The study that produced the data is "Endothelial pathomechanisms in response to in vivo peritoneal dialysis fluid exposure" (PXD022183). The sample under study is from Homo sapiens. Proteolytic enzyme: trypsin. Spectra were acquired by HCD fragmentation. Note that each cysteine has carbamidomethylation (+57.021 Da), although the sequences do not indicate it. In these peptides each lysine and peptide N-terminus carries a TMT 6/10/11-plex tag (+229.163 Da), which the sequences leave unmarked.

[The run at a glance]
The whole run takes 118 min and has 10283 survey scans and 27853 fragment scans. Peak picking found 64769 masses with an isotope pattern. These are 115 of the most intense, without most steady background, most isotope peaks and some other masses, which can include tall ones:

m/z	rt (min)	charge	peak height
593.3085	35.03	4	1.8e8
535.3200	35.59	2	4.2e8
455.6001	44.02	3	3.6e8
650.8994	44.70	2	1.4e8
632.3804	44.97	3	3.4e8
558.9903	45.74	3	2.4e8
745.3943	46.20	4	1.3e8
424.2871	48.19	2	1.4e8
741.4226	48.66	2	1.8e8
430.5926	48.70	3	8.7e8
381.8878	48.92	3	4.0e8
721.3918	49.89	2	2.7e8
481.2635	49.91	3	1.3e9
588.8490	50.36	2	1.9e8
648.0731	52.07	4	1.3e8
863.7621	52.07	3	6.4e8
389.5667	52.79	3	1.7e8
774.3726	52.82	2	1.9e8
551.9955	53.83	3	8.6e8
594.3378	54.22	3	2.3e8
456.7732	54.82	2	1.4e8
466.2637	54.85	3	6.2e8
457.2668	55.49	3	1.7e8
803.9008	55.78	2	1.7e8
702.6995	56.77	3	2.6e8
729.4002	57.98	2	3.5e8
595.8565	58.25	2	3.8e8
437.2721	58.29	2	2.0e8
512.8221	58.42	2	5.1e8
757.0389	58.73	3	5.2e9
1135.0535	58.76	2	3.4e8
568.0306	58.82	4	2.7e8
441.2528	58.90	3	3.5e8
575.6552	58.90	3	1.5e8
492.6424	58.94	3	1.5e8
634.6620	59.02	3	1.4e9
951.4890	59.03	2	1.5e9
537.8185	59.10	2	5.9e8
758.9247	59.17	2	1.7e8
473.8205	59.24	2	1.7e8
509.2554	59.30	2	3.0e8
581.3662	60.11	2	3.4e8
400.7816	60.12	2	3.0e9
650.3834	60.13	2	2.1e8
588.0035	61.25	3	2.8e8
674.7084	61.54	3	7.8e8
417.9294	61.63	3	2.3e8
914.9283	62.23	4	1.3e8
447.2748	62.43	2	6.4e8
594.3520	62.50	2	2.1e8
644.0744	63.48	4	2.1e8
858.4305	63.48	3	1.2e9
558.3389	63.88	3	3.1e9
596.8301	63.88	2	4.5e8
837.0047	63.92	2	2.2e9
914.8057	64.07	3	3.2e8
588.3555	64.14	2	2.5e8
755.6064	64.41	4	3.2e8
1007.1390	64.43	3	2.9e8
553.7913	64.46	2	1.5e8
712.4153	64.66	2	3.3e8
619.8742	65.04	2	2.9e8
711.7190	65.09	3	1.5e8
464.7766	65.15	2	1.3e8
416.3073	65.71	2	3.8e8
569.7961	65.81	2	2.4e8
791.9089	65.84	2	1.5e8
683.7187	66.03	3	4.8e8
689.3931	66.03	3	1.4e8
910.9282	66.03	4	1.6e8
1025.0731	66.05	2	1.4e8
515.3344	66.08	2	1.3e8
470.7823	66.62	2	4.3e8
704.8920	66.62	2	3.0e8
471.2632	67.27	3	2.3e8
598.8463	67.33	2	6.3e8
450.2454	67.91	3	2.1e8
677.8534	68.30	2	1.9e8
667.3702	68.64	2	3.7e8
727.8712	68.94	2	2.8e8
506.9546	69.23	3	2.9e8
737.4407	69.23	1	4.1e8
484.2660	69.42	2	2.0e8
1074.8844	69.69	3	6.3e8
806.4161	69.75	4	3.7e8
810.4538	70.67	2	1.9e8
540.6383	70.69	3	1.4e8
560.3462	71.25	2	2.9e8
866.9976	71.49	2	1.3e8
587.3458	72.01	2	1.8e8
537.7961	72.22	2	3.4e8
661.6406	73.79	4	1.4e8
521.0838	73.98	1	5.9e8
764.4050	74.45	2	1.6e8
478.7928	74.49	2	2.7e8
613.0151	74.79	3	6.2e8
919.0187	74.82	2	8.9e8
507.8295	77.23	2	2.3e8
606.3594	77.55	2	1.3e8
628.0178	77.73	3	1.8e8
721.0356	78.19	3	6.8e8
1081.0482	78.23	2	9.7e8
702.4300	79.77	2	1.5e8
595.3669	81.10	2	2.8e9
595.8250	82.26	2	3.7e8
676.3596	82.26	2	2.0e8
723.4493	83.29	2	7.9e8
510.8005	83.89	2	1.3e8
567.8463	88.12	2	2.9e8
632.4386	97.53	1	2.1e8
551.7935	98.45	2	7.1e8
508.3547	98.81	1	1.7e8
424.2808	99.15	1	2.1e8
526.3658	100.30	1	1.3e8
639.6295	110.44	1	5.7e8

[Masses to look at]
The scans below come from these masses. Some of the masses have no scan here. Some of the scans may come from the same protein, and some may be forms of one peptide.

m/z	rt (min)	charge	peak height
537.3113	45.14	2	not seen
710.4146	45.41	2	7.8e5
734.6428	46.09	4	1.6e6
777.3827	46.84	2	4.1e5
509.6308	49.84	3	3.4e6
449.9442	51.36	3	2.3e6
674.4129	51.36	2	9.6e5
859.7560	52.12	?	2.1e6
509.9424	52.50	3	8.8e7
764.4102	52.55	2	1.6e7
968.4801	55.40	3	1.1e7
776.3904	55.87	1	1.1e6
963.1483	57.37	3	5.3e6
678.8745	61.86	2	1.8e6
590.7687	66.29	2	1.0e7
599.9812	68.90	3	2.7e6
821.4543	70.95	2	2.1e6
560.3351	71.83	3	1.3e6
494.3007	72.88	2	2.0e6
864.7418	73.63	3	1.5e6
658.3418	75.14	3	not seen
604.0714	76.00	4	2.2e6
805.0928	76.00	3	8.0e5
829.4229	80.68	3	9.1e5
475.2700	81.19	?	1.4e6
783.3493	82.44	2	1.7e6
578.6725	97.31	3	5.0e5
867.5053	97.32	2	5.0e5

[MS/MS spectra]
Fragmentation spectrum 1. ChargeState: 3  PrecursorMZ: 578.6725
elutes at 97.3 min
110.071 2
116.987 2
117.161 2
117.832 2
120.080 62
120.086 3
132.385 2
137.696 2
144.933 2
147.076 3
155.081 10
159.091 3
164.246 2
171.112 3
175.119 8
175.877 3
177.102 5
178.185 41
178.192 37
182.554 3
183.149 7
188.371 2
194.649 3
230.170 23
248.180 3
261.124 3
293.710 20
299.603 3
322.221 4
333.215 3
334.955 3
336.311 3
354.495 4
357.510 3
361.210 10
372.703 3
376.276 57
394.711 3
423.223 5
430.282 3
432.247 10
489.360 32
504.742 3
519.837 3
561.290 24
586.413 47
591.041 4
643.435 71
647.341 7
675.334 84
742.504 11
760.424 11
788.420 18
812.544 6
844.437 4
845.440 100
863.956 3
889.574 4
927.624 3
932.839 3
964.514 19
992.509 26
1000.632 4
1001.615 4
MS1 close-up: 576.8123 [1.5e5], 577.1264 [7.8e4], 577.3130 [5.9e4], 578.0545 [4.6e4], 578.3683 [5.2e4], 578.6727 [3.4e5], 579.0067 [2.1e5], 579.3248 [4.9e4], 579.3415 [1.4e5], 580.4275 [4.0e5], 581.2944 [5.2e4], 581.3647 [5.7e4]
Best match: MAENLGFVGPLK
Assignment confidence: 0.99
Interpreted peaks: imm F = 120.080; internal GP = 155.081; internal LG = 171.112; cleaved tag = 230.170; y3^2 = 293.710; y4^2 = 322.221; a1 = 333.215; b1 = 361.210; y1 = 376.276; b2 = 432.247; y2 = 489.360; b3 = 561.290; y3 = 586.413; y4 = 643.435; a4 = 647.341; b4 = 675.334; y5 = 742.504; a5 = 760.424; b5 = 788.420; b6 = 845.440; y6 = 889.574; a7 = 964.514; b7 = 992.509

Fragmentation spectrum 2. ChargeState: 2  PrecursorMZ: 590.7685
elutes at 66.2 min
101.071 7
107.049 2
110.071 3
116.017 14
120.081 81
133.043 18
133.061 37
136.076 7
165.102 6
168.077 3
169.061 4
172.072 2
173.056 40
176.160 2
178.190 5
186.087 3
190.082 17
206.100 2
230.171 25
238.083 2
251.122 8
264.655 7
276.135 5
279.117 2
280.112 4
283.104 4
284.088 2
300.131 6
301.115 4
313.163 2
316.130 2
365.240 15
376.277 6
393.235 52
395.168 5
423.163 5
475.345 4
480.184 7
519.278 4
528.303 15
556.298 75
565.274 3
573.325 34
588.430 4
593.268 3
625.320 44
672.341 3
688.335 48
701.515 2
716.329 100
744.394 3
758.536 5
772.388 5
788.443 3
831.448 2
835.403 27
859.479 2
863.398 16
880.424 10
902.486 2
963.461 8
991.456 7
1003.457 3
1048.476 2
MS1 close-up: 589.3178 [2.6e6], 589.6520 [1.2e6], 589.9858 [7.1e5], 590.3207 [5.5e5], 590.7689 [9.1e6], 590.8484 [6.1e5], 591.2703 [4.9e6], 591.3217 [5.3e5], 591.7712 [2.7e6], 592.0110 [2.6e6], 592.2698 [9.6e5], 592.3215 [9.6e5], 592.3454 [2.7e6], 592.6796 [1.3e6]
Best match: YYCFQGN
Assignment confidence: 0.98
Interpreted peaks: imm Q = 101.071; imm F = 120.081; imm C(cam) = 133.043; y1 = 133.061; imm Y = 136.076; y2-H2O = 172.072; y2-NH3 = 173.056; internal QG = 186.087; y2 = 190.082; cleaved tag = 230.171; internal FQ = 276.135; y3-H2O = 300.131; y3-NH3 = 301.115; a1 = 365.240; b1 = 393.235; a2 = 528.303; b2 = 556.298; a3 = 688.335; b3 = 716.329; a4 = 835.403; b4 = 863.398; a5 = 963.461; b5 = 991.456; b6 = 1048.476

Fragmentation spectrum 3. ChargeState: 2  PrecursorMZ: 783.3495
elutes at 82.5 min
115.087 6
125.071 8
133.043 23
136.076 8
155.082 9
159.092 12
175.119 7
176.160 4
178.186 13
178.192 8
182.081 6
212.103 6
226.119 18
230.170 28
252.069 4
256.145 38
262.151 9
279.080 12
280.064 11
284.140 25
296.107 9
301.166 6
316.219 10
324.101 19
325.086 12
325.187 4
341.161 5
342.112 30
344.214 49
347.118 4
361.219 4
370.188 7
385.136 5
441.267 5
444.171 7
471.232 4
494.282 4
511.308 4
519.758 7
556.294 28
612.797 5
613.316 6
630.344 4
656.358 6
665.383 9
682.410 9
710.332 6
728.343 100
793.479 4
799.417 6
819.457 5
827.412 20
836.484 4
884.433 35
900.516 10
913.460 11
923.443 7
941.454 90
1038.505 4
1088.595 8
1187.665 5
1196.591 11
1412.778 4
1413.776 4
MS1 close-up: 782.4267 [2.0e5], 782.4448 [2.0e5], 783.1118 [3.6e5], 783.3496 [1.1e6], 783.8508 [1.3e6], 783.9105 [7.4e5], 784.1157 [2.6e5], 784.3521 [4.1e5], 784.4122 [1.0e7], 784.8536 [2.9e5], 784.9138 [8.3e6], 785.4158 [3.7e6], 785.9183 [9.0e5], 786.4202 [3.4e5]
Best match: NPDGDVGGPWCY
Assignment confidence: 0.99
Interpreted peaks: imm C(cam) = 133.043; imm Y = 136.076; internal GP = 155.082; imm W = 159.092; y1 = 182.081; internal GGP = 212.103; cleaved tag = 230.170; internal PW-CO = 256.145; internal PW = 284.140; a1 = 316.219; y2-H2O = 324.101; internal GPW = 341.161; y2 = 342.112; b1 = 344.214; internal WC = 347.118; internal PDGD = 385.136; b2 = 441.267; internal PWC = 444.171; b3 = 556.294; b4 = 613.316; b5-H2O = 710.332; b5 = 728.343; a6 = 799.417; b6 = 827.412; b7 = 884.433; a8 = 913.460; b8-H2O = 923.443; b8 = 941.454; b9 = 1038.505

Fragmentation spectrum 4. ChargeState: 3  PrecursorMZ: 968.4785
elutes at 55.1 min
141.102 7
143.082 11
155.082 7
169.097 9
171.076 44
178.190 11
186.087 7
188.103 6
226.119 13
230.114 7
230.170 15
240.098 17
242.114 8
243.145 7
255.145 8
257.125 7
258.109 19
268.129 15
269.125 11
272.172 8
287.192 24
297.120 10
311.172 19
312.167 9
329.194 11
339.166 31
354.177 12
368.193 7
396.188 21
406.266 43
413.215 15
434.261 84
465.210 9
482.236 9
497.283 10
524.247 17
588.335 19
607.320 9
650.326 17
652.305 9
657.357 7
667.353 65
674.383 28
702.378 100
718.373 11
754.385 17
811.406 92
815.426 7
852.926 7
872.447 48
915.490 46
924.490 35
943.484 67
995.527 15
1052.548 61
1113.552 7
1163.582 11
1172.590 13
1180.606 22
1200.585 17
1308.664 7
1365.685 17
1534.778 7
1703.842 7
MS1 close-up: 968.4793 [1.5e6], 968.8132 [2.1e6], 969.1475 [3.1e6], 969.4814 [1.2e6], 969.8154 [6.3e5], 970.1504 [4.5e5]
Best match: GFPGNP(+15.99)GAP(+15.99)GSP(+15.99)GPAGQQGAIGSP(+15.99)GPAGPR
Assignment confidence: 0.70
Interpreted peaks: internal PA-CO = 141.102; internal P(+15.99)G-CO = 143.082; internal PG = 155.082; internal PA = 169.097; internal P(+15.99)G = 171.076; internal GQ = 186.087; internal GPA = 226.119; cleaved tag = 230.170; internal P(+15.99)GS-H2O = 240.098; internal P(+15.99)GA = 242.114; y2-NH3 = 255.145; internal QQ = 257.125; internal P(+15.99)GS = 258.109; internal P(+15.99)GP = 268.129; internal PGN = 269.125; y2 = 272.172; b1 = 287.192; y3-NH3 = 312.167; y3 = 329.194; internal P(+15.99)GPA = 339.166; internal PAGQ = 354.177; internal P(+15.99)GPAG = 396.188; a2 = 406.266; b2 = 434.261; internal PAGQQ = 482.236; y5 = 497.283; internal P(+15.99)GPAGQ = 524.247; b4 = 588.335; y7-NH3 = 650.326; y7 = 667.353; a5 = 674.383; b5 = 702.378; y8 = 754.385; y9 = 811.406; b6 = 815.426; b7 = 872.447; a8 = 915.490; y10 = 924.490; b8 = 943.484; y11 = 995.527; y12 = 1052.548; b10 = 1113.552; y13-NH3 = 1163.582; a11 = 1172.590; y13 = 1180.606; b11 = 1200.585; y14 = 1308.664; y15 = 1365.685; y19 = 1703.842

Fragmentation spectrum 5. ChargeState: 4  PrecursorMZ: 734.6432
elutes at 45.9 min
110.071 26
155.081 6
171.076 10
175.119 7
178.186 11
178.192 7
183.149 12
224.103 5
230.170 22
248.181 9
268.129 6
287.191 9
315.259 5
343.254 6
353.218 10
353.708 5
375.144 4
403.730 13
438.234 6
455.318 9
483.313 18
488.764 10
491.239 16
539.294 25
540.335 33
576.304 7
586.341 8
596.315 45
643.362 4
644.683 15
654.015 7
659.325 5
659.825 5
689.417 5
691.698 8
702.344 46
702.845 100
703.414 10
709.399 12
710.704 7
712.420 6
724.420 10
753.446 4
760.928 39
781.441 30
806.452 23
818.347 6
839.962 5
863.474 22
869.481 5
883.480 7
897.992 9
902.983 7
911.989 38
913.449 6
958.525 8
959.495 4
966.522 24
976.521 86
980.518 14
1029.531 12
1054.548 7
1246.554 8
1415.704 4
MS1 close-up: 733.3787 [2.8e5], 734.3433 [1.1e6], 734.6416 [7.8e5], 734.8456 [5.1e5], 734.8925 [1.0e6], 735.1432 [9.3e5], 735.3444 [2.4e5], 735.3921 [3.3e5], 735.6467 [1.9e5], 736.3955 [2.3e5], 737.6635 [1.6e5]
Best match: GPVGPSGPP(+15.99)GKDGTSGHP(+15.99)GPIGPP(+15.99)GPR
Assignment confidence: 0.65
Interpreted peaks: imm H = 110.071; internal GP = 155.081; internal P(+15.99)G = 171.076; y1 = 175.119; cleaved tag = 230.170; internal GPP(+15.99) = 268.129; b1 = 287.191; y8^2 = 403.730; internal PVGPS = 438.234; a3 = 455.318; b3 = 483.313; y10^2 = 488.764; y5 = 539.294; b4 = 540.335; y6 = 596.315; internal P(+15.99)GKD = 643.362; b17^3 = 654.015; b18^3 = 691.698; b11^2 = 703.414; y7 = 709.399; b19^3 = 710.704; b6 = 724.420; a7 = 753.446; b12^2 = 760.928; b7 = 781.441; y8 = 806.452; b14^2 = 839.962; y9 = 863.474; b15^2 = 883.480; b16-H2O^2 = 902.983; b16^2 = 911.989; y10-NH3 = 959.495; y10 = 976.521; b17^2 = 980.518; y19^2 = 1029.531; y15 = 1415.704

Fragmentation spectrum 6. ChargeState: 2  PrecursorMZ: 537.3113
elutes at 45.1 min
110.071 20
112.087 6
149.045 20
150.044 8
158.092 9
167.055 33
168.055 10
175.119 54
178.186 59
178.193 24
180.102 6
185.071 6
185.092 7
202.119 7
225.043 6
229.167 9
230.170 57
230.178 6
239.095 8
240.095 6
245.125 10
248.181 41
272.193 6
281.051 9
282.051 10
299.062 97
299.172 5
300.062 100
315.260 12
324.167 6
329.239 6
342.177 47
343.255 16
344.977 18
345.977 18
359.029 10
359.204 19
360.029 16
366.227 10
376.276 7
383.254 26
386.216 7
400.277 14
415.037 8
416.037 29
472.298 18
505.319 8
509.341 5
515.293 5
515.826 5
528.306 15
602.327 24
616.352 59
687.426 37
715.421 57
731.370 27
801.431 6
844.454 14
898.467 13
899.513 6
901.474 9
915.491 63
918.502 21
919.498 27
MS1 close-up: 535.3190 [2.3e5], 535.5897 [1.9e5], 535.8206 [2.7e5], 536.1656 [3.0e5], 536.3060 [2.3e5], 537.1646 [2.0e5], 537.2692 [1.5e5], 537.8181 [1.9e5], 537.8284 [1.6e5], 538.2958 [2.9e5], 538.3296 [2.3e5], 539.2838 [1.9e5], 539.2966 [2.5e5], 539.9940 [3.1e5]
Best match: LESGVPSR
Assignment confidence: 0.99
Interpreted peaks: imm R-NH3 = 112.087; y1-NH3 = 158.092; y1 = 175.119; cleaved tag = 230.170; y2-NH3 = 245.125; a1 = 315.260; y3-NH3 = 342.177; b1 = 343.255; y3 = 359.204; b2 = 472.298; y5 = 515.293; parent-H2O^2 = 528.306; y6 = 602.327; b4 = 616.352; a5 = 687.426; b5 = 715.421; y7 = 731.370; b7 = 899.513

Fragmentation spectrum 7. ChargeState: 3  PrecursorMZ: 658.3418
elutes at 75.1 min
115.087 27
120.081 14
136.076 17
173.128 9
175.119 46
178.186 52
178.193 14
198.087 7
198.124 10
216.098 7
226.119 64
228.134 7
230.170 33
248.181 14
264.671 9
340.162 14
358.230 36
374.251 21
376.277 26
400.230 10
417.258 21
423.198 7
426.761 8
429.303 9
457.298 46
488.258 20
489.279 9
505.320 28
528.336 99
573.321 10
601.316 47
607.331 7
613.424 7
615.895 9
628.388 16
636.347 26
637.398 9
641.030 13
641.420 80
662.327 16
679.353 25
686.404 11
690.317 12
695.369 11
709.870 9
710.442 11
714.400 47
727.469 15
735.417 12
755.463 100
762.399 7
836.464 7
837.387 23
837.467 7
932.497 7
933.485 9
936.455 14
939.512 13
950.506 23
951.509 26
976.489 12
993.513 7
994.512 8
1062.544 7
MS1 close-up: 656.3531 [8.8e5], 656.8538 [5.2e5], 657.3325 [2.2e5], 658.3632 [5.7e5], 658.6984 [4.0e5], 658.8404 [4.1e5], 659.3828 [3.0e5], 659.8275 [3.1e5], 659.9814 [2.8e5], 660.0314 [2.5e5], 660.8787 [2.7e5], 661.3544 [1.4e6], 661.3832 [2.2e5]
Best match: not identified

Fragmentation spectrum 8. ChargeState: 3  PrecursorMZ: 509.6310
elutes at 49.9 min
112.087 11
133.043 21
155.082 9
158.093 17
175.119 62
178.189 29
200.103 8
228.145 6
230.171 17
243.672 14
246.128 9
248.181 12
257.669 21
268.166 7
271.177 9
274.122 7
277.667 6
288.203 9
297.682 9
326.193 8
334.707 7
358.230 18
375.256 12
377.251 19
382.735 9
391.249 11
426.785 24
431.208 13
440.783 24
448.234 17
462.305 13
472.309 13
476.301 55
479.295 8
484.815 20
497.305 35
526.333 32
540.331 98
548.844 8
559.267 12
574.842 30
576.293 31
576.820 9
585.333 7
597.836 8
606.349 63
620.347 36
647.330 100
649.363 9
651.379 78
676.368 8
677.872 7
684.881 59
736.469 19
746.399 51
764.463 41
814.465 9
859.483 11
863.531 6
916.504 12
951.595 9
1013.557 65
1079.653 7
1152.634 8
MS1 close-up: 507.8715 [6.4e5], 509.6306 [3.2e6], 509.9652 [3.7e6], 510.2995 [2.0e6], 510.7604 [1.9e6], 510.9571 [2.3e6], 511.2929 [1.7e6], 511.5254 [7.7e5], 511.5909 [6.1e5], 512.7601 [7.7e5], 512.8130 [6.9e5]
Best match: QRPGLVAQCLR
Assignment confidence: 0.99
Interpreted peaks: imm R-NH3 = 112.087; imm C(cam) = 133.043; internal PG = 155.082; y1-NH3 = 158.093; y1 = 175.119; internal AQ = 200.103; cleaved tag = 230.171; internal CL-CO = 246.128; b2^2 = 257.669; internal PGL = 268.166; y2-NH3 = 271.177; internal CL = 274.122; y2 = 288.203; b3-NH3^2 = 297.682; b4-NH3^2 = 326.193; b4^2 = 334.707; b1 = 358.230; b5-NH3^2 = 382.735; b5^2 = 391.249; y3-NH3 = 431.208; b6^2 = 440.783; y3 = 448.234; b7^2 = 476.301; b2-NH3 = 497.305; b8^2 = 540.331; y4-NH3 = 559.267; y4 = 576.293; y10-NH3^2 = 576.820; y10^2 = 585.333; b9^2 = 620.347; y5 = 647.330; b4-NH3 = 651.379; y6 = 746.399; b5-NH3 = 764.463; y7 = 859.483; b6-NH3 = 863.531; y8 = 916.504; b7 = 951.595; y9 = 1013.557; b8 = 1079.653; y10-NH3 = 1152.634

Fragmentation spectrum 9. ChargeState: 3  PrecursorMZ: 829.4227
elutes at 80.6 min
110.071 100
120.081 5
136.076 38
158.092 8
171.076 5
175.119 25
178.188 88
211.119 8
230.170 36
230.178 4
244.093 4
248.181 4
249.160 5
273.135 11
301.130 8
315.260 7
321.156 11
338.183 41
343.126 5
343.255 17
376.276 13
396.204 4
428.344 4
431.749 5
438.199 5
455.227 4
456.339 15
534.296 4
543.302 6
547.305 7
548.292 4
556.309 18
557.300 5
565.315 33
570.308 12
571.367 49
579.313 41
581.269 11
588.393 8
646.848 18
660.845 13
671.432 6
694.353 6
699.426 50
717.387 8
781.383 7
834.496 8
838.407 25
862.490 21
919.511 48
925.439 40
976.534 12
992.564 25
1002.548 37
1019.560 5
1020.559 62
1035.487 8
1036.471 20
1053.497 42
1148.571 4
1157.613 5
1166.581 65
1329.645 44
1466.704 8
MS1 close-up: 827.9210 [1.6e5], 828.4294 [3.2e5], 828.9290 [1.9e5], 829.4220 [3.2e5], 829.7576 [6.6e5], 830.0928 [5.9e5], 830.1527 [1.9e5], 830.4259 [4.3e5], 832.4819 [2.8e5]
Best match: LIDQYGTHYLQSGSLGGEYR
Assignment confidence: 0.99
Interpreted peaks: imm H = 110.071; imm Y = 136.076; y1-NH3 = 158.092; y1 = 175.119; cleaved tag = 230.170; internal DQ = 244.093; internal HY-CO = 273.135; internal HY = 301.130; a1 = 315.260; y2-NH3 = 321.156; y2 = 338.183; b1 = 343.255; a2 = 428.344; b2 = 456.339; b8-H2O^2 = 570.308; b3 = 571.367; b8^2 = 579.313; y5 = 581.269; b9^2 = 660.845; a4 = 671.432; y6 = 694.353; b4 = 699.426; b10^2 = 717.387; y7 = 781.383; a5 = 834.496; y8 = 838.407; b5 = 862.490; b6 = 919.511; y9 = 925.439; a7 = 992.564; b7-H2O = 1002.548; b7 = 1020.559; y10-H2O = 1035.487; y10-NH3 = 1036.471; y10 = 1053.497; y11-H2O = 1148.571; b8 = 1157.613; y11 = 1166.581; y12 = 1329.645; y13 = 1466.704

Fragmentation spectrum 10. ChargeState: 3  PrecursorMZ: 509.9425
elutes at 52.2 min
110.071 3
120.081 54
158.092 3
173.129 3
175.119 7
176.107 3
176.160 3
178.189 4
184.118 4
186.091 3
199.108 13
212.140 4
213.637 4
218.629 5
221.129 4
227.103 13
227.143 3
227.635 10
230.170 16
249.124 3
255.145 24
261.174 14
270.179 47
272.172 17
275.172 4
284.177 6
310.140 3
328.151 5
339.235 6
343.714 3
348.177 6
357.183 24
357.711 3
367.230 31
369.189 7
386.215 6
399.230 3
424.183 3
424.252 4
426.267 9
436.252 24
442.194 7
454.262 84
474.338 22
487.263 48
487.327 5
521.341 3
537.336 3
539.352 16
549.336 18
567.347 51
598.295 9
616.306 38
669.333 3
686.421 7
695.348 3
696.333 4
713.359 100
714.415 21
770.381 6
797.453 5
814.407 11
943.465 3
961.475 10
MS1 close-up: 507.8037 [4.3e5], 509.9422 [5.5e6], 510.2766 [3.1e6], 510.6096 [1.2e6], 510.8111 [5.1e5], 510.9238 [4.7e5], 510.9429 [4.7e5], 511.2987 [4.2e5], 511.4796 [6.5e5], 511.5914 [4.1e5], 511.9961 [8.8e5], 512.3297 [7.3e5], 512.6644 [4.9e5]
Best match: HSIFTPETNPR
Assignment confidence: 0.99
Interpreted peaks: imm H = 110.071; imm F = 120.081; y1-NH3 = 158.092; y1 = 175.119; b1^2 = 184.118; internal TP = 199.108; b2-H2O^2 = 218.629; internal FT-CO = 221.129; internal PE = 227.103; b2^2 = 227.635; cleaved tag = 230.170; internal FT = 249.124; y2-NH3 = 255.145; y2 = 272.172; b3-H2O^2 = 275.172; b3^2 = 284.177; internal TPE-H2O = 310.140; internal TPE = 328.151; a1 = 339.235; y6-H2O^2 = 348.177; y6^2 = 357.183; b4^2 = 357.711; b1 = 367.230; y3-NH3 = 369.189; y3 = 386.215; b5-H2O^2 = 399.230; a2 = 426.267; b2-H2O = 436.252; internal PETN = 442.194; b2 = 454.262; y4 = 487.263; a3 = 539.352; b3-H2O = 549.336; b3 = 567.347; y5-H2O = 598.295; y5 = 616.306; a4 = 686.421; y6-H2O = 695.348; y6-NH3 = 696.333; y6 = 713.359; b4 = 714.415; b5-H2O = 797.453; y7 = 814.407; y8-H2O = 943.465; y8 = 961.475

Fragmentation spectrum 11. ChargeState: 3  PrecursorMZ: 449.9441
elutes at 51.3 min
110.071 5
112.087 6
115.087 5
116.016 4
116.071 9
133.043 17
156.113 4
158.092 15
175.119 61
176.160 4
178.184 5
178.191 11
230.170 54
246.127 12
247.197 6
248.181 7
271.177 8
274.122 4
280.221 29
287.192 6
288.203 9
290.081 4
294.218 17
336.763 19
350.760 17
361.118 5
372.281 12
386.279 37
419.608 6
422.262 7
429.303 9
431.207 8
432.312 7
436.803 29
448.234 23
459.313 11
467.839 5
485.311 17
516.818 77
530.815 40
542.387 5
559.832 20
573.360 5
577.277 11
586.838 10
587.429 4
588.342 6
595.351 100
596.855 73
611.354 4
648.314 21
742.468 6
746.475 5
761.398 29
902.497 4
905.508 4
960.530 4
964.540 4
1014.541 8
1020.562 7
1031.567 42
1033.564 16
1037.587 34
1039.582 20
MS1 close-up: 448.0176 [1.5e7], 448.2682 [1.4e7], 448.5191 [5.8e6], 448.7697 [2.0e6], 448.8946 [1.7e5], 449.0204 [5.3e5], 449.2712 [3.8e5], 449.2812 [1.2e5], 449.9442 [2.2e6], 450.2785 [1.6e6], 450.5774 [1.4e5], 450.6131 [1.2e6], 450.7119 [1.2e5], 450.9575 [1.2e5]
Best match: KLAECIR
Assignment confidence: 0.99
Interpreted peaks: imm R-NH3 = 112.087; imm C(cam) = 133.043; y1-NH3 = 158.092; y1 = 175.119; cleaved tag = 230.170; y2-NH3 = 271.177; y2 = 288.203; b1^2 = 294.218; b2^2 = 350.760; internal AEC = 361.118; b3^2 = 386.279; y3-NH3 = 431.207; y3 = 448.234; b5^2 = 530.815; y4 = 577.277; b1 = 587.429; y5 = 648.314; y6 = 761.398

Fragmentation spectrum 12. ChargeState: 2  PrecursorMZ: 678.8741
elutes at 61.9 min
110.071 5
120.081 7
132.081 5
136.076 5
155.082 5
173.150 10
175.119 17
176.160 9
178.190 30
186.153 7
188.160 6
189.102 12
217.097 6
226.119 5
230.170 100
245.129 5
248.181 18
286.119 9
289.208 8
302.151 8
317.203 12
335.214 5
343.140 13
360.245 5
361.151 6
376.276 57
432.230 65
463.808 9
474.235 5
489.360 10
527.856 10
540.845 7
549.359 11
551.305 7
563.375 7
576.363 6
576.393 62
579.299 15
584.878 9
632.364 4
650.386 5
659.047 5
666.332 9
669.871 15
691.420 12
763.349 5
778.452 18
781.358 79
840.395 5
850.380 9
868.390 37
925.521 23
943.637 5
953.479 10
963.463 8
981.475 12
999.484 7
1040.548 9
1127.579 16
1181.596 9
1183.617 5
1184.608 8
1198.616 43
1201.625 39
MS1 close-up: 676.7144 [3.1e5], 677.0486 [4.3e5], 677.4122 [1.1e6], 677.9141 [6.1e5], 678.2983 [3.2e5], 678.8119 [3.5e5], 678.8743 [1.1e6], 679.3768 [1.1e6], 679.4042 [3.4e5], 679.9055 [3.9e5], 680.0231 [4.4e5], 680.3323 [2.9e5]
Best match: SDFSDSIK
Assignment confidence: 0.99
Interpreted peaks: imm F = 120.081; cleaved tag = 230.170; a1 = 289.208; b1 = 317.203; y1 = 376.276; b2 = 432.230; y2 = 489.360; a3 = 551.305; y3 = 576.393; b3 = 579.299; b4 = 666.332; parent-H2O^2 = 669.871; y4 = 691.420; b5-H2O = 763.349; y5 = 778.452; b5 = 781.358; a6 = 840.395; b6-H2O = 850.380; b6 = 868.390; y6 = 925.521; a7 = 953.479; b7-H2O = 963.463; b7 = 981.475; y7 = 1040.548

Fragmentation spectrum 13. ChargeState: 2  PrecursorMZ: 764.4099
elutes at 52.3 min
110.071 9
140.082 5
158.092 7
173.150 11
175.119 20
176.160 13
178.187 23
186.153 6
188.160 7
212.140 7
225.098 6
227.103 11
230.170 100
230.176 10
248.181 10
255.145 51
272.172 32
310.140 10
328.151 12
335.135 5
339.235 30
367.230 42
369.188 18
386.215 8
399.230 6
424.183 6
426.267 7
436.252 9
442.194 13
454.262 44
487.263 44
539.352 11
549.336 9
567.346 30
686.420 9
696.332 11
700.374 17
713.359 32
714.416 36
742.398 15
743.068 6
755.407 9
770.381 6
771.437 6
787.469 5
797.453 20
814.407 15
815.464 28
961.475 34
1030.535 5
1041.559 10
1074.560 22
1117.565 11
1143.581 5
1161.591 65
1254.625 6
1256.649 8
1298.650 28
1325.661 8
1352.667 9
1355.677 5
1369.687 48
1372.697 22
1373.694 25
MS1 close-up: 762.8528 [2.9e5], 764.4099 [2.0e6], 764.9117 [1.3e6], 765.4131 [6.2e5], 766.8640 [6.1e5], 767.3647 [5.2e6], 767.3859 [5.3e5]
Same neutral mass as scan 10, in a different charge state and at about the same time. Shared peaks include that scan's b4, y1, y2, y3, y4, y6, y7 and y8.
Best match: HSIFTPETNPR
Assignment confidence: 0.99
Interpreted peaks: imm H = 110.071; y1-NH3 = 158.092; y1 = 175.119; internal PE = 227.103; cleaved tag = 230.170; y2-NH3 = 255.145; y2 = 272.172; internal TPE-H2O = 310.140; internal TPE = 328.151; a1 = 339.235; b1 = 367.230; y3-NH3 = 369.188; y3 = 386.215; b5-H2O^2 = 399.230; a2 = 426.267; b2-H2O = 436.252; internal PETN = 442.194; b2 = 454.262; y4 = 487.263; a3 = 539.352; b3-H2O = 549.336; b3 = 567.346; a4 = 686.420; y6-NH3 = 696.332; y6 = 713.359; b4 = 714.416; parent-H2O^2 = 755.407; a5 = 787.469; b5-H2O = 797.453; y7 = 814.407; b5 = 815.464; y8 = 961.475; b7 = 1041.559; y9 = 1074.560; y10-H2O = 1143.581; y10 = 1161.591; b9 = 1256.649

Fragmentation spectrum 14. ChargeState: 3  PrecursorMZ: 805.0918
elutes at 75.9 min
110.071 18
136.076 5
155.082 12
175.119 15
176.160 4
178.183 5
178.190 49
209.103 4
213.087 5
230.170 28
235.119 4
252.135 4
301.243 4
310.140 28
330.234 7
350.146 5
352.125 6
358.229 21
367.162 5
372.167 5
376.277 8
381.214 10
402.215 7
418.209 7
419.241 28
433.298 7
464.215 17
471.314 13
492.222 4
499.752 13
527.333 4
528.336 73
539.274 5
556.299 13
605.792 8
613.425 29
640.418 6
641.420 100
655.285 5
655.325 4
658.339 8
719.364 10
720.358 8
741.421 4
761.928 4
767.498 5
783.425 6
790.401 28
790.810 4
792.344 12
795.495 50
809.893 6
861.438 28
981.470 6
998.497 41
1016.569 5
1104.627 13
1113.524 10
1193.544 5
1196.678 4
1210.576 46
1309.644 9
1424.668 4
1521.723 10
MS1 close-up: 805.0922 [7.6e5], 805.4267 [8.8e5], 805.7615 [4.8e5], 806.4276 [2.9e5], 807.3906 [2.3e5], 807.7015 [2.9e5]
Best match: QLGLPGPPDVPDHAAYHPFR
Assignment confidence: 0.99
Interpreted peaks: imm H = 110.071; imm Y = 136.076; internal PG = 155.082; y1 = 175.119; internal HA = 209.103; internal PD = 213.087; cleaved tag = 230.170; internal HP = 235.119; internal PGP = 252.135; internal PPD = 310.140; a1 = 330.234; internal PDH = 350.146; b1 = 358.229; internal GPPD = 367.162; internal AYH = 372.167; y3-NH3 = 402.215; y3 = 419.241; internal PGPPD = 464.215; b2 = 471.314; internal PDHAA = 492.222; y8^2 = 499.752; b3 = 528.336; y4-NH3 = 539.274; y4 = 556.299; y10^2 = 605.792; a4 = 613.425; b4 = 641.420; internal PDHAAY = 655.285; y11^2 = 655.325; y5 = 719.364; a6 = 767.498; y6 = 790.401; b6 = 795.495; y14^2 = 809.893; y7 = 861.438; y8-NH3 = 981.470; y8 = 998.497; b9 = 1104.627; y9 = 1113.524; y10-NH3 = 1193.544; y10 = 1210.576; y11 = 1309.644; y12 = 1424.668; y13 = 1521.723

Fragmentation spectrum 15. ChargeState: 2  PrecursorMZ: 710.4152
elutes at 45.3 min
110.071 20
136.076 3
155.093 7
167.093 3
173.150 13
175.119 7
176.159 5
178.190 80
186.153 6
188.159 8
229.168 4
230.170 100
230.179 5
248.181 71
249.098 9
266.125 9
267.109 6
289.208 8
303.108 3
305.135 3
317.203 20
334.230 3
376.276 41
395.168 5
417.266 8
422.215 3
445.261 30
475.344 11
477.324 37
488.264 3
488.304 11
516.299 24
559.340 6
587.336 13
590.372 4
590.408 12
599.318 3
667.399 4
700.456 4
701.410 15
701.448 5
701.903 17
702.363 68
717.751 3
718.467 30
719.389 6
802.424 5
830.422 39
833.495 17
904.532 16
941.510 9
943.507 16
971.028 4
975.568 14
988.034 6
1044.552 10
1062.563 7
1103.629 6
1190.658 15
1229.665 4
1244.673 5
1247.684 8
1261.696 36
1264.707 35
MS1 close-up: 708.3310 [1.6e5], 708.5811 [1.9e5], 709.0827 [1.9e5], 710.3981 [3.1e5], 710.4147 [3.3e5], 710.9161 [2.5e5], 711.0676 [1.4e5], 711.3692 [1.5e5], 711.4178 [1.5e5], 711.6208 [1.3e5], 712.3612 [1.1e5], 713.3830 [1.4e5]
Best match: SQAADQITK
Assignment confidence: 0.99
Interpreted peaks: cleaved tag = 230.170; a1 = 289.208; b1 = 317.203; y1 = 376.276; a2 = 417.266; b2 = 445.261; y2 = 477.324; a3 = 488.304; b3 = 516.299; a4 = 559.340; b4 = 587.336; y3 = 590.408; y4-H2O = 700.456; parent-H2O^2 = 701.410; parent-NH3^2 = 701.903; b5 = 702.363; y4 = 718.467; a6 = 802.424; b6 = 830.422; y5 = 833.495; y6 = 904.532; b7 = 943.507; y7 = 975.568; b8 = 1044.552; y8 = 1103.629

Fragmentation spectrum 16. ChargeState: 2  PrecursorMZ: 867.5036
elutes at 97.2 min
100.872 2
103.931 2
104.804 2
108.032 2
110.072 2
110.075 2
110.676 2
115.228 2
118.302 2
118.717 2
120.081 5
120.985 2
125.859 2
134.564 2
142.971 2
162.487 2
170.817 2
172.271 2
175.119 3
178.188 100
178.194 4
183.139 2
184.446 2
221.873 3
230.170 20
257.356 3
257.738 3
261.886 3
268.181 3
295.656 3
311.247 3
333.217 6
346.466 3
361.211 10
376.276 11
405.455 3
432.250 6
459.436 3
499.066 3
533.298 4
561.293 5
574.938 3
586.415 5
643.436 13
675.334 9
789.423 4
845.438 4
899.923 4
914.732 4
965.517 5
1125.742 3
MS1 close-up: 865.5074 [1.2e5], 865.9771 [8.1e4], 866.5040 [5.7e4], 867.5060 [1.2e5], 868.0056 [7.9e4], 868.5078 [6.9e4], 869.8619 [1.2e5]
Same neutral mass as scan 1, in a different charge state and at about the same time. Shared peaks include that scan's b1, b2, b3, b4, b6, y1, y3 and y4.
Best match: MAENLGFVGPLK
Assignment confidence: 0.99
Interpreted peaks: imm F = 120.081; cleaved tag = 230.170; a1 = 333.217; b1 = 361.211; y1 = 376.276; b2 = 432.250; a3 = 533.298; b3 = 561.293; y3 = 586.415; y4 = 643.436; b4 = 675.334; b6 = 845.438

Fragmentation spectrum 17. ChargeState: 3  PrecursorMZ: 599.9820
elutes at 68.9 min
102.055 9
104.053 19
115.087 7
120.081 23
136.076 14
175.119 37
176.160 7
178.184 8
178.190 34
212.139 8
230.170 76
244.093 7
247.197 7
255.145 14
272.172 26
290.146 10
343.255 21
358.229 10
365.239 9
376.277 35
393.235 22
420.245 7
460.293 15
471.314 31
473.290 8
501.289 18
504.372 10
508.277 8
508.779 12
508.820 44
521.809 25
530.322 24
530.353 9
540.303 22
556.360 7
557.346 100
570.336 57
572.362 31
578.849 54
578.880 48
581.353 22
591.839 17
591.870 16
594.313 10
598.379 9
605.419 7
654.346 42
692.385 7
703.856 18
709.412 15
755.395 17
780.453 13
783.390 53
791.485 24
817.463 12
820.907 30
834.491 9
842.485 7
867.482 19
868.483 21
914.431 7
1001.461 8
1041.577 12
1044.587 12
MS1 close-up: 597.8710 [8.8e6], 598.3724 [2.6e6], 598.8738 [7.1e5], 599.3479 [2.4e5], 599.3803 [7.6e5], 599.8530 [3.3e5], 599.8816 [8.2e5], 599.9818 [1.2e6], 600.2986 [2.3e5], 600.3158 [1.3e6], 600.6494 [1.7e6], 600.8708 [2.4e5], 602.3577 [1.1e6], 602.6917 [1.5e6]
Best match: YFNEMSAQGLRPR
Assignment confidence: 0.99
Interpreted peaks: imm E = 102.055; imm M = 104.053; imm F = 120.081; imm Y = 136.076; y1 = 175.119; cleaved tag = 230.170; y2-NH3 = 255.145; y2 = 272.172; a1 = 365.239; b1 = 393.235; y9^2 = 508.277; b2 = 540.303; y5-NH3 = 581.353; y5 = 598.379; b3 = 654.346; y6-NH3 = 709.412; a4 = 755.395; y7-NH3 = 780.453; b4 = 783.390; y8-NH3 = 867.482; y8-NH3 isotope = 868.483; b5 = 914.431; b6 = 1001.461

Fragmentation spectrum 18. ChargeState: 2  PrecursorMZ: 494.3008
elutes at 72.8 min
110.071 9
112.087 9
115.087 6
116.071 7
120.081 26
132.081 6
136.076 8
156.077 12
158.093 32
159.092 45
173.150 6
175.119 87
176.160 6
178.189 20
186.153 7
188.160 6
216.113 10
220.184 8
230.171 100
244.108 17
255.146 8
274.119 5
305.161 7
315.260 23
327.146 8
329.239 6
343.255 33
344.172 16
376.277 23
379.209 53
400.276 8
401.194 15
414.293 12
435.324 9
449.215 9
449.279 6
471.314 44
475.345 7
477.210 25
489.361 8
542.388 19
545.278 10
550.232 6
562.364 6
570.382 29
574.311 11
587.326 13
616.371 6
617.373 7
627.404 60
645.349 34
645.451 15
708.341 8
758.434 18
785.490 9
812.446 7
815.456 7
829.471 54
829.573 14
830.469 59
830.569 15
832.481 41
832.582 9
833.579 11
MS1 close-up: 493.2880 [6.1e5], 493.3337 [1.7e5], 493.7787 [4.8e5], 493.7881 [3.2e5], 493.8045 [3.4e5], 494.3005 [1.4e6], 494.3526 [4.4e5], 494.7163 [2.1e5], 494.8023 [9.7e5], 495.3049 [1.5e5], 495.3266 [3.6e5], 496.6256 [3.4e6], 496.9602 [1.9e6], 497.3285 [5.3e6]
Best match: LAGVGWR
Assignment confidence: 0.98
Interpreted peaks: imm R-NH3 = 112.087; y1-NH3 = 158.093; imm W = 159.092; y1 = 175.119; cleaved tag = 230.171; a1 = 315.260; b1 = 343.255; y2-NH3 = 344.172; y3-NH3 = 401.194; b2 = 414.293; b3 = 471.314; a4 = 542.388; b4 = 570.382; y5 = 574.311; b5 = 627.404; y6 = 645.349

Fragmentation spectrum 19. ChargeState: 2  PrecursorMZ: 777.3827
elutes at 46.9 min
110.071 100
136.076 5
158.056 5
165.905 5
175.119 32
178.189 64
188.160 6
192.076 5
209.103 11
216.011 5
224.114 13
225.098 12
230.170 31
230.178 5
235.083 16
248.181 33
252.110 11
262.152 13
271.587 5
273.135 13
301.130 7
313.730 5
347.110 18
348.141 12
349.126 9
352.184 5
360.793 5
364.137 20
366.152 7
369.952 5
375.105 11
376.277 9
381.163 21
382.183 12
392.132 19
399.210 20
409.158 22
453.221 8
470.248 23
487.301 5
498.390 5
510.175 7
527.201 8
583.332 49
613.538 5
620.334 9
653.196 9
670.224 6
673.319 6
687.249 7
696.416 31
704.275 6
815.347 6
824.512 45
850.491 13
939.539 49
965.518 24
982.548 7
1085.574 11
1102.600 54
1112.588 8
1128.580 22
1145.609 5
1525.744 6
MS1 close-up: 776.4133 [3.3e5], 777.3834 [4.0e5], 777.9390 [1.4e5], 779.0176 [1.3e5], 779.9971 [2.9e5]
Best match: no reliable match

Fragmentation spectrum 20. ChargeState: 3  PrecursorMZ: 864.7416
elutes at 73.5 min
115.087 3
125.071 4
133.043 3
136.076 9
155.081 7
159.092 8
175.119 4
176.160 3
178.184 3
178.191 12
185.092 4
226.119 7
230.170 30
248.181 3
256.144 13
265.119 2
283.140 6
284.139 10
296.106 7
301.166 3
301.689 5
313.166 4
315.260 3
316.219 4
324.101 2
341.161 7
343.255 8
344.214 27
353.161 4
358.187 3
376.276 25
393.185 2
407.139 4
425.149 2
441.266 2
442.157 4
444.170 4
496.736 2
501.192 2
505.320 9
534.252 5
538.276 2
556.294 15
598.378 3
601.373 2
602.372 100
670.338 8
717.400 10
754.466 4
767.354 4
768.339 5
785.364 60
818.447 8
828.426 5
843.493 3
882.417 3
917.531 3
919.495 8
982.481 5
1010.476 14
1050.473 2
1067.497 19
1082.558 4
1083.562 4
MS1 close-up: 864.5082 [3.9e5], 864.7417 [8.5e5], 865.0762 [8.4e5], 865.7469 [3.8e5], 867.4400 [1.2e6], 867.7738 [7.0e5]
Best match: NPDNDPQGPWCYTTDPEK
Assignment confidence: 0.99
Interpreted peaks: imm C(cam) = 133.043; imm Y = 136.076; internal GP = 155.081; imm W = 159.092; internal PQ = 226.119; cleaved tag = 230.170; internal PW-CO = 256.144; internal YT = 265.119; internal PQG = 283.140; internal PW = 284.139; internal CY-CO = 296.106; y3^2 = 301.689; a1 = 316.219; internal CY = 324.101; internal GPW = 341.161; b1 = 344.214; y1 = 376.276; internal CYT-H2O = 407.139; internal CYT = 425.149; b2 = 441.266; internal PDND = 442.157; internal PWC = 444.170; internal GPWC = 501.192; y2 = 505.320; b3 = 556.294; y3 = 602.372; b4 = 670.338; y4 = 717.400; b5-H2O = 767.354; b5-NH3 = 768.339; b5 = 785.364; y5 = 818.447; b6 = 882.417; y6 = 919.495; a7 = 982.481; b7 = 1010.476; b8-NH3 = 1050.473; b8 = 1067.497; y7 = 1082.558; y7 isotope = 1083.562

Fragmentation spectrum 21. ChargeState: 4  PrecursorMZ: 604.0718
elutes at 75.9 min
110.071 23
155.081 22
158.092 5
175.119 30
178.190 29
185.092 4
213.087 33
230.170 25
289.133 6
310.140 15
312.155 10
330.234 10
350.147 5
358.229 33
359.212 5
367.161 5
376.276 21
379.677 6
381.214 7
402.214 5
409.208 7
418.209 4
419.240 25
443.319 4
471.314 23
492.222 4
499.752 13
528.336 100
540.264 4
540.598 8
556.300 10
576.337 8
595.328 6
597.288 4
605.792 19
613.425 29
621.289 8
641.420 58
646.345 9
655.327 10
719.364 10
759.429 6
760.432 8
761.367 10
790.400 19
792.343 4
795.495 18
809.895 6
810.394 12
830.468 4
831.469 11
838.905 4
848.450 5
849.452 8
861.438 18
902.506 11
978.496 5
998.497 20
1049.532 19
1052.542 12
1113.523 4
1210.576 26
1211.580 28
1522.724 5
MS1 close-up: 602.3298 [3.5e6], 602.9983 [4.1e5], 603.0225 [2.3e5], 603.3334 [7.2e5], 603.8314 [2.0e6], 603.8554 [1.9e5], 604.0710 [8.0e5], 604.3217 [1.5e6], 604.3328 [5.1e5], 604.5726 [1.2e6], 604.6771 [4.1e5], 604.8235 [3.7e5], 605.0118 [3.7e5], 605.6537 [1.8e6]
The same neutral mass as scan 14, in a different charge state and at about the same time. Shared peaks include scan 14's y7, y8, y8^2, y9, y10, y10^2, y11^2 and y14^2.
Best match: QLGLPGPPDVPDHAAYHPFR
Assignment confidence: 0.99
Interpreted peaks: imm H = 110.071; internal PG = 155.081; y1-NH3 = 158.092; y1 = 175.119; internal PD-CO = 185.092; internal PD = 213.087; cleaved tag = 230.170; internal PPD = 310.140; internal PDV = 312.155; a1 = 330.234; internal PDH = 350.147; b1 = 358.229; internal GPPD = 367.161; y3-NH3 = 402.214; internal PPDV = 409.208; y3 = 419.240; a2 = 443.319; b2 = 471.314; internal PDHAA = 492.222; y8^2 = 499.752; b3 = 528.336; y14^3 = 540.264; y14^3 isotope = 540.598; y4 = 556.300; y10^2 = 605.792; a4 = 613.425; internal PPDVPD = 621.289; b4 = 641.420; y11^2 = 655.327; y5 = 719.364; y13^2 = 761.367; y6 = 790.400; b6 = 795.495; y14^2 = 809.895; y7 = 861.438; y8 = 998.497; y9 = 1113.523; y10 = 1210.576; y10 isotope = 1211.580

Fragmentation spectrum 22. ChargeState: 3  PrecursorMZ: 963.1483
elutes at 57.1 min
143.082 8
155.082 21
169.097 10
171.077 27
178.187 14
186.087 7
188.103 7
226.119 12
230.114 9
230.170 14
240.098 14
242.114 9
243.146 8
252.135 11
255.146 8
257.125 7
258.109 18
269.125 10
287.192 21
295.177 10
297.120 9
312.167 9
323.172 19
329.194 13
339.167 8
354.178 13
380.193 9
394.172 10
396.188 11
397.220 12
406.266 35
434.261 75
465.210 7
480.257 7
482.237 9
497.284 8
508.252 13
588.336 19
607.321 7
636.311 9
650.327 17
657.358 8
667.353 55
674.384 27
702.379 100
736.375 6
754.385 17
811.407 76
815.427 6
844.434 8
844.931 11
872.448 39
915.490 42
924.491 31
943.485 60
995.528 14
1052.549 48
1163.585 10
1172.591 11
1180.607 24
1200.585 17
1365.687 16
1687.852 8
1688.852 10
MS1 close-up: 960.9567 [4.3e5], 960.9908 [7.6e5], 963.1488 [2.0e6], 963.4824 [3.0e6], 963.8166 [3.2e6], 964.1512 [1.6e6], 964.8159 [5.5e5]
Best match: GFPGNP(+15.99)GAP(+15.99)GSPGPAGQQGAIGSP(+15.99)GPAGPR
Assignment confidence: 0.75
Interpreted peaks: internal P(+15.99)G-CO = 143.082; internal PG = 155.082; internal PA = 169.097; internal P(+15.99)G = 171.077; internal GQ = 186.087; internal GPA = 226.119; cleaved tag = 230.170; internal P(+15.99)GS-H2O = 240.098; internal P(+15.99)GA = 242.114; internal PGP = 252.135; y2-NH3 = 255.146; internal QQ = 257.125; internal P(+15.99)GS = 258.109; internal PGN = 269.125; b1 = 287.192; y3-NH3 = 312.167; internal PGPA = 323.172; y3 = 329.194; internal SPGP = 339.167; internal PAGQ = 354.178; internal PGPAG = 380.193; internal P(+15.99)GPAG = 396.188; a2 = 406.266; b2 = 434.261; y5-NH3 = 480.257; internal PAGQQ = 482.237; y5 = 497.284; internal PGPAGQ = 508.252; b4 = 588.336; y7-NH3 = 650.327; y7 = 667.353; a5 = 674.384; b5 = 702.379; y8-H2O = 736.375; y8 = 754.385; y9 = 811.407; b6 = 815.427; y19^2 = 844.434; y19^2 isotope = 844.931; b7 = 872.448; a8 = 915.490; y10 = 924.491; b8 = 943.485; y11 = 995.528; y12 = 1052.549; y13-NH3 = 1163.585; a11 = 1172.591; y13 = 1180.607; b11 = 1200.585; y15 = 1365.687; y19 = 1687.852; y19 isotope = 1688.852

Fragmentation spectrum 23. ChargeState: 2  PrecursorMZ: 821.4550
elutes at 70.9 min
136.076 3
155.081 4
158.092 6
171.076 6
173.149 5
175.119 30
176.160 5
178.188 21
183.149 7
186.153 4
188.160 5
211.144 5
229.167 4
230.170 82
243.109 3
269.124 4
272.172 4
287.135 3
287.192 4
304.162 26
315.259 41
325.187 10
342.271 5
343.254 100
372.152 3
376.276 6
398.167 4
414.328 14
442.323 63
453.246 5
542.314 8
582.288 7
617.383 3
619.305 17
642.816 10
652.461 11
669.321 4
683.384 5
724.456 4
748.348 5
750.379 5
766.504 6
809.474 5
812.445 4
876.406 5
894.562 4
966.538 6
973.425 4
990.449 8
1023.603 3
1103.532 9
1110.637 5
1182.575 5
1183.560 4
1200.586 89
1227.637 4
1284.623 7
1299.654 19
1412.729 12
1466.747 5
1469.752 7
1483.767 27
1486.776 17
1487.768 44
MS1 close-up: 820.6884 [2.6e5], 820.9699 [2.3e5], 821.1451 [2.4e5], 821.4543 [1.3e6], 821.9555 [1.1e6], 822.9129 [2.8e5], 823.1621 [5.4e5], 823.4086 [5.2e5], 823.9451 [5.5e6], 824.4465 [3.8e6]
Best match: LVPLNQESVEER
Assignment confidence: 0.99
Interpreted peaks: y1-NH3 = 158.092; y1 = 175.119; internal PL-CO = 183.149; internal PL = 211.144; cleaved tag = 230.170; internal NQ = 243.109; y2-NH3 = 287.135; y2 = 304.162; a1 = 315.259; internal PLN = 325.187; b1 = 343.254; internal NQE = 372.152; a2 = 414.328; b2 = 442.323; internal PLNQ = 453.246; internal PLNQE = 582.288; y5 = 619.305; b4 = 652.461; internal PLNQES = 669.321; y6 = 748.348; b5 = 766.504; parent-H2O^2 = 812.445; y7 = 876.406; b6 = 894.562; y8-NH3 = 973.425; y8 = 990.449; b7 = 1023.603; y9 = 1103.532; b8 = 1110.637; y10-H2O = 1182.575; y10-NH3 = 1183.560; y10 = 1200.586; y11 = 1299.654

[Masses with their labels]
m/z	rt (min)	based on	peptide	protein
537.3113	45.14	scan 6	LESGVPSR	Immunoglobulin kappa light chain (P0DOX7) (or a close relative)
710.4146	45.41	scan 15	SQAADQITK	SUCLG2
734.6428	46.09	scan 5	GPVGPSGPP(+15.99)GKDGTSGHP(+15.99)GPIGPP(+15.99)GPR (uncertain)	COL3A1, if the peptide is right
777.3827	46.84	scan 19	no label	-
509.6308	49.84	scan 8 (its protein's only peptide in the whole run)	QRPGLVAQCLR	HECTD3 (rests on one peptide)
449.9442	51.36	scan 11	KLAECIR	SAMM50
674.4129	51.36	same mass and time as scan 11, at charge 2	KLAECIR	SAMM50
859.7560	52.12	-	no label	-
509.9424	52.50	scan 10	HSIFTPETNPR	PLG
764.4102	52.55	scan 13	HSIFTPETNPR	PLG
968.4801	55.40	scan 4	GFPGNP(+15.99)GAP(+15.99)GSP(+15.99)GPAGQQGAIGSP(+15.99)GPAGPR (uncertain)	COL3A1, if the peptide is right
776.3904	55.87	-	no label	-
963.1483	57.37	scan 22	GFPGNP(+15.99)GAP(+15.99)GSPGPAGQQGAIGSP(+15.99)GPAGPR (uncertain)	COL3A1, if the peptide is right
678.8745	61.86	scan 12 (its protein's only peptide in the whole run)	SDFSDSIK	MIA3 (rests on one peptide)
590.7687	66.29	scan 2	YYCFQGN	HPX
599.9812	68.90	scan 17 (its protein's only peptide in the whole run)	YFNEMSAQGLRPR	CCDC6 (rests on one peptide)
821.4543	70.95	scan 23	LVPLNQESVEER	NUP93
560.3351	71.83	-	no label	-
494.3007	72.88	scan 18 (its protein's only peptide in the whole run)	LAGVGWR	COMMD4 (rests on one peptide)
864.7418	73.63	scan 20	NPDNDPQGPWCYTTDPEK	PLG
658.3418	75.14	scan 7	no label	-
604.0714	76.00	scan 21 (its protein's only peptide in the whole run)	QLGLPGPPDVPDHAAYHPFR	ITIH4 (rests on one peptide)
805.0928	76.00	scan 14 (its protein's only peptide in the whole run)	QLGLPGPPDVPDHAAYHPFR	ITIH4 (rests on one peptide)
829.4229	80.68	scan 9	LIDQYGTHYLQSGSLGGEYR	C7
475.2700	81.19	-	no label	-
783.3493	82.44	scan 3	NPDGDVGGPWCY	PLG
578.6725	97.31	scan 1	MAENLGFVGPLK	SUCLG2
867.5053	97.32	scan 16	MAENLGFVGPLK	SUCLG2

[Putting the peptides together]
- Scans 1, 15 and 16: 2 peptides of Succinate--CoA ligase [GDP-forming] subunit beta, mitochondrial (SUCLG2, Q96I99). These scans cover residues 207-227 of its 432 residues.
- Scans 3, 10, 13 and 20: 3 peptides of Plasminogen (PLG, P00747). These scans cover residues 154-171, 513-523 and 533-544 of its 810 residues.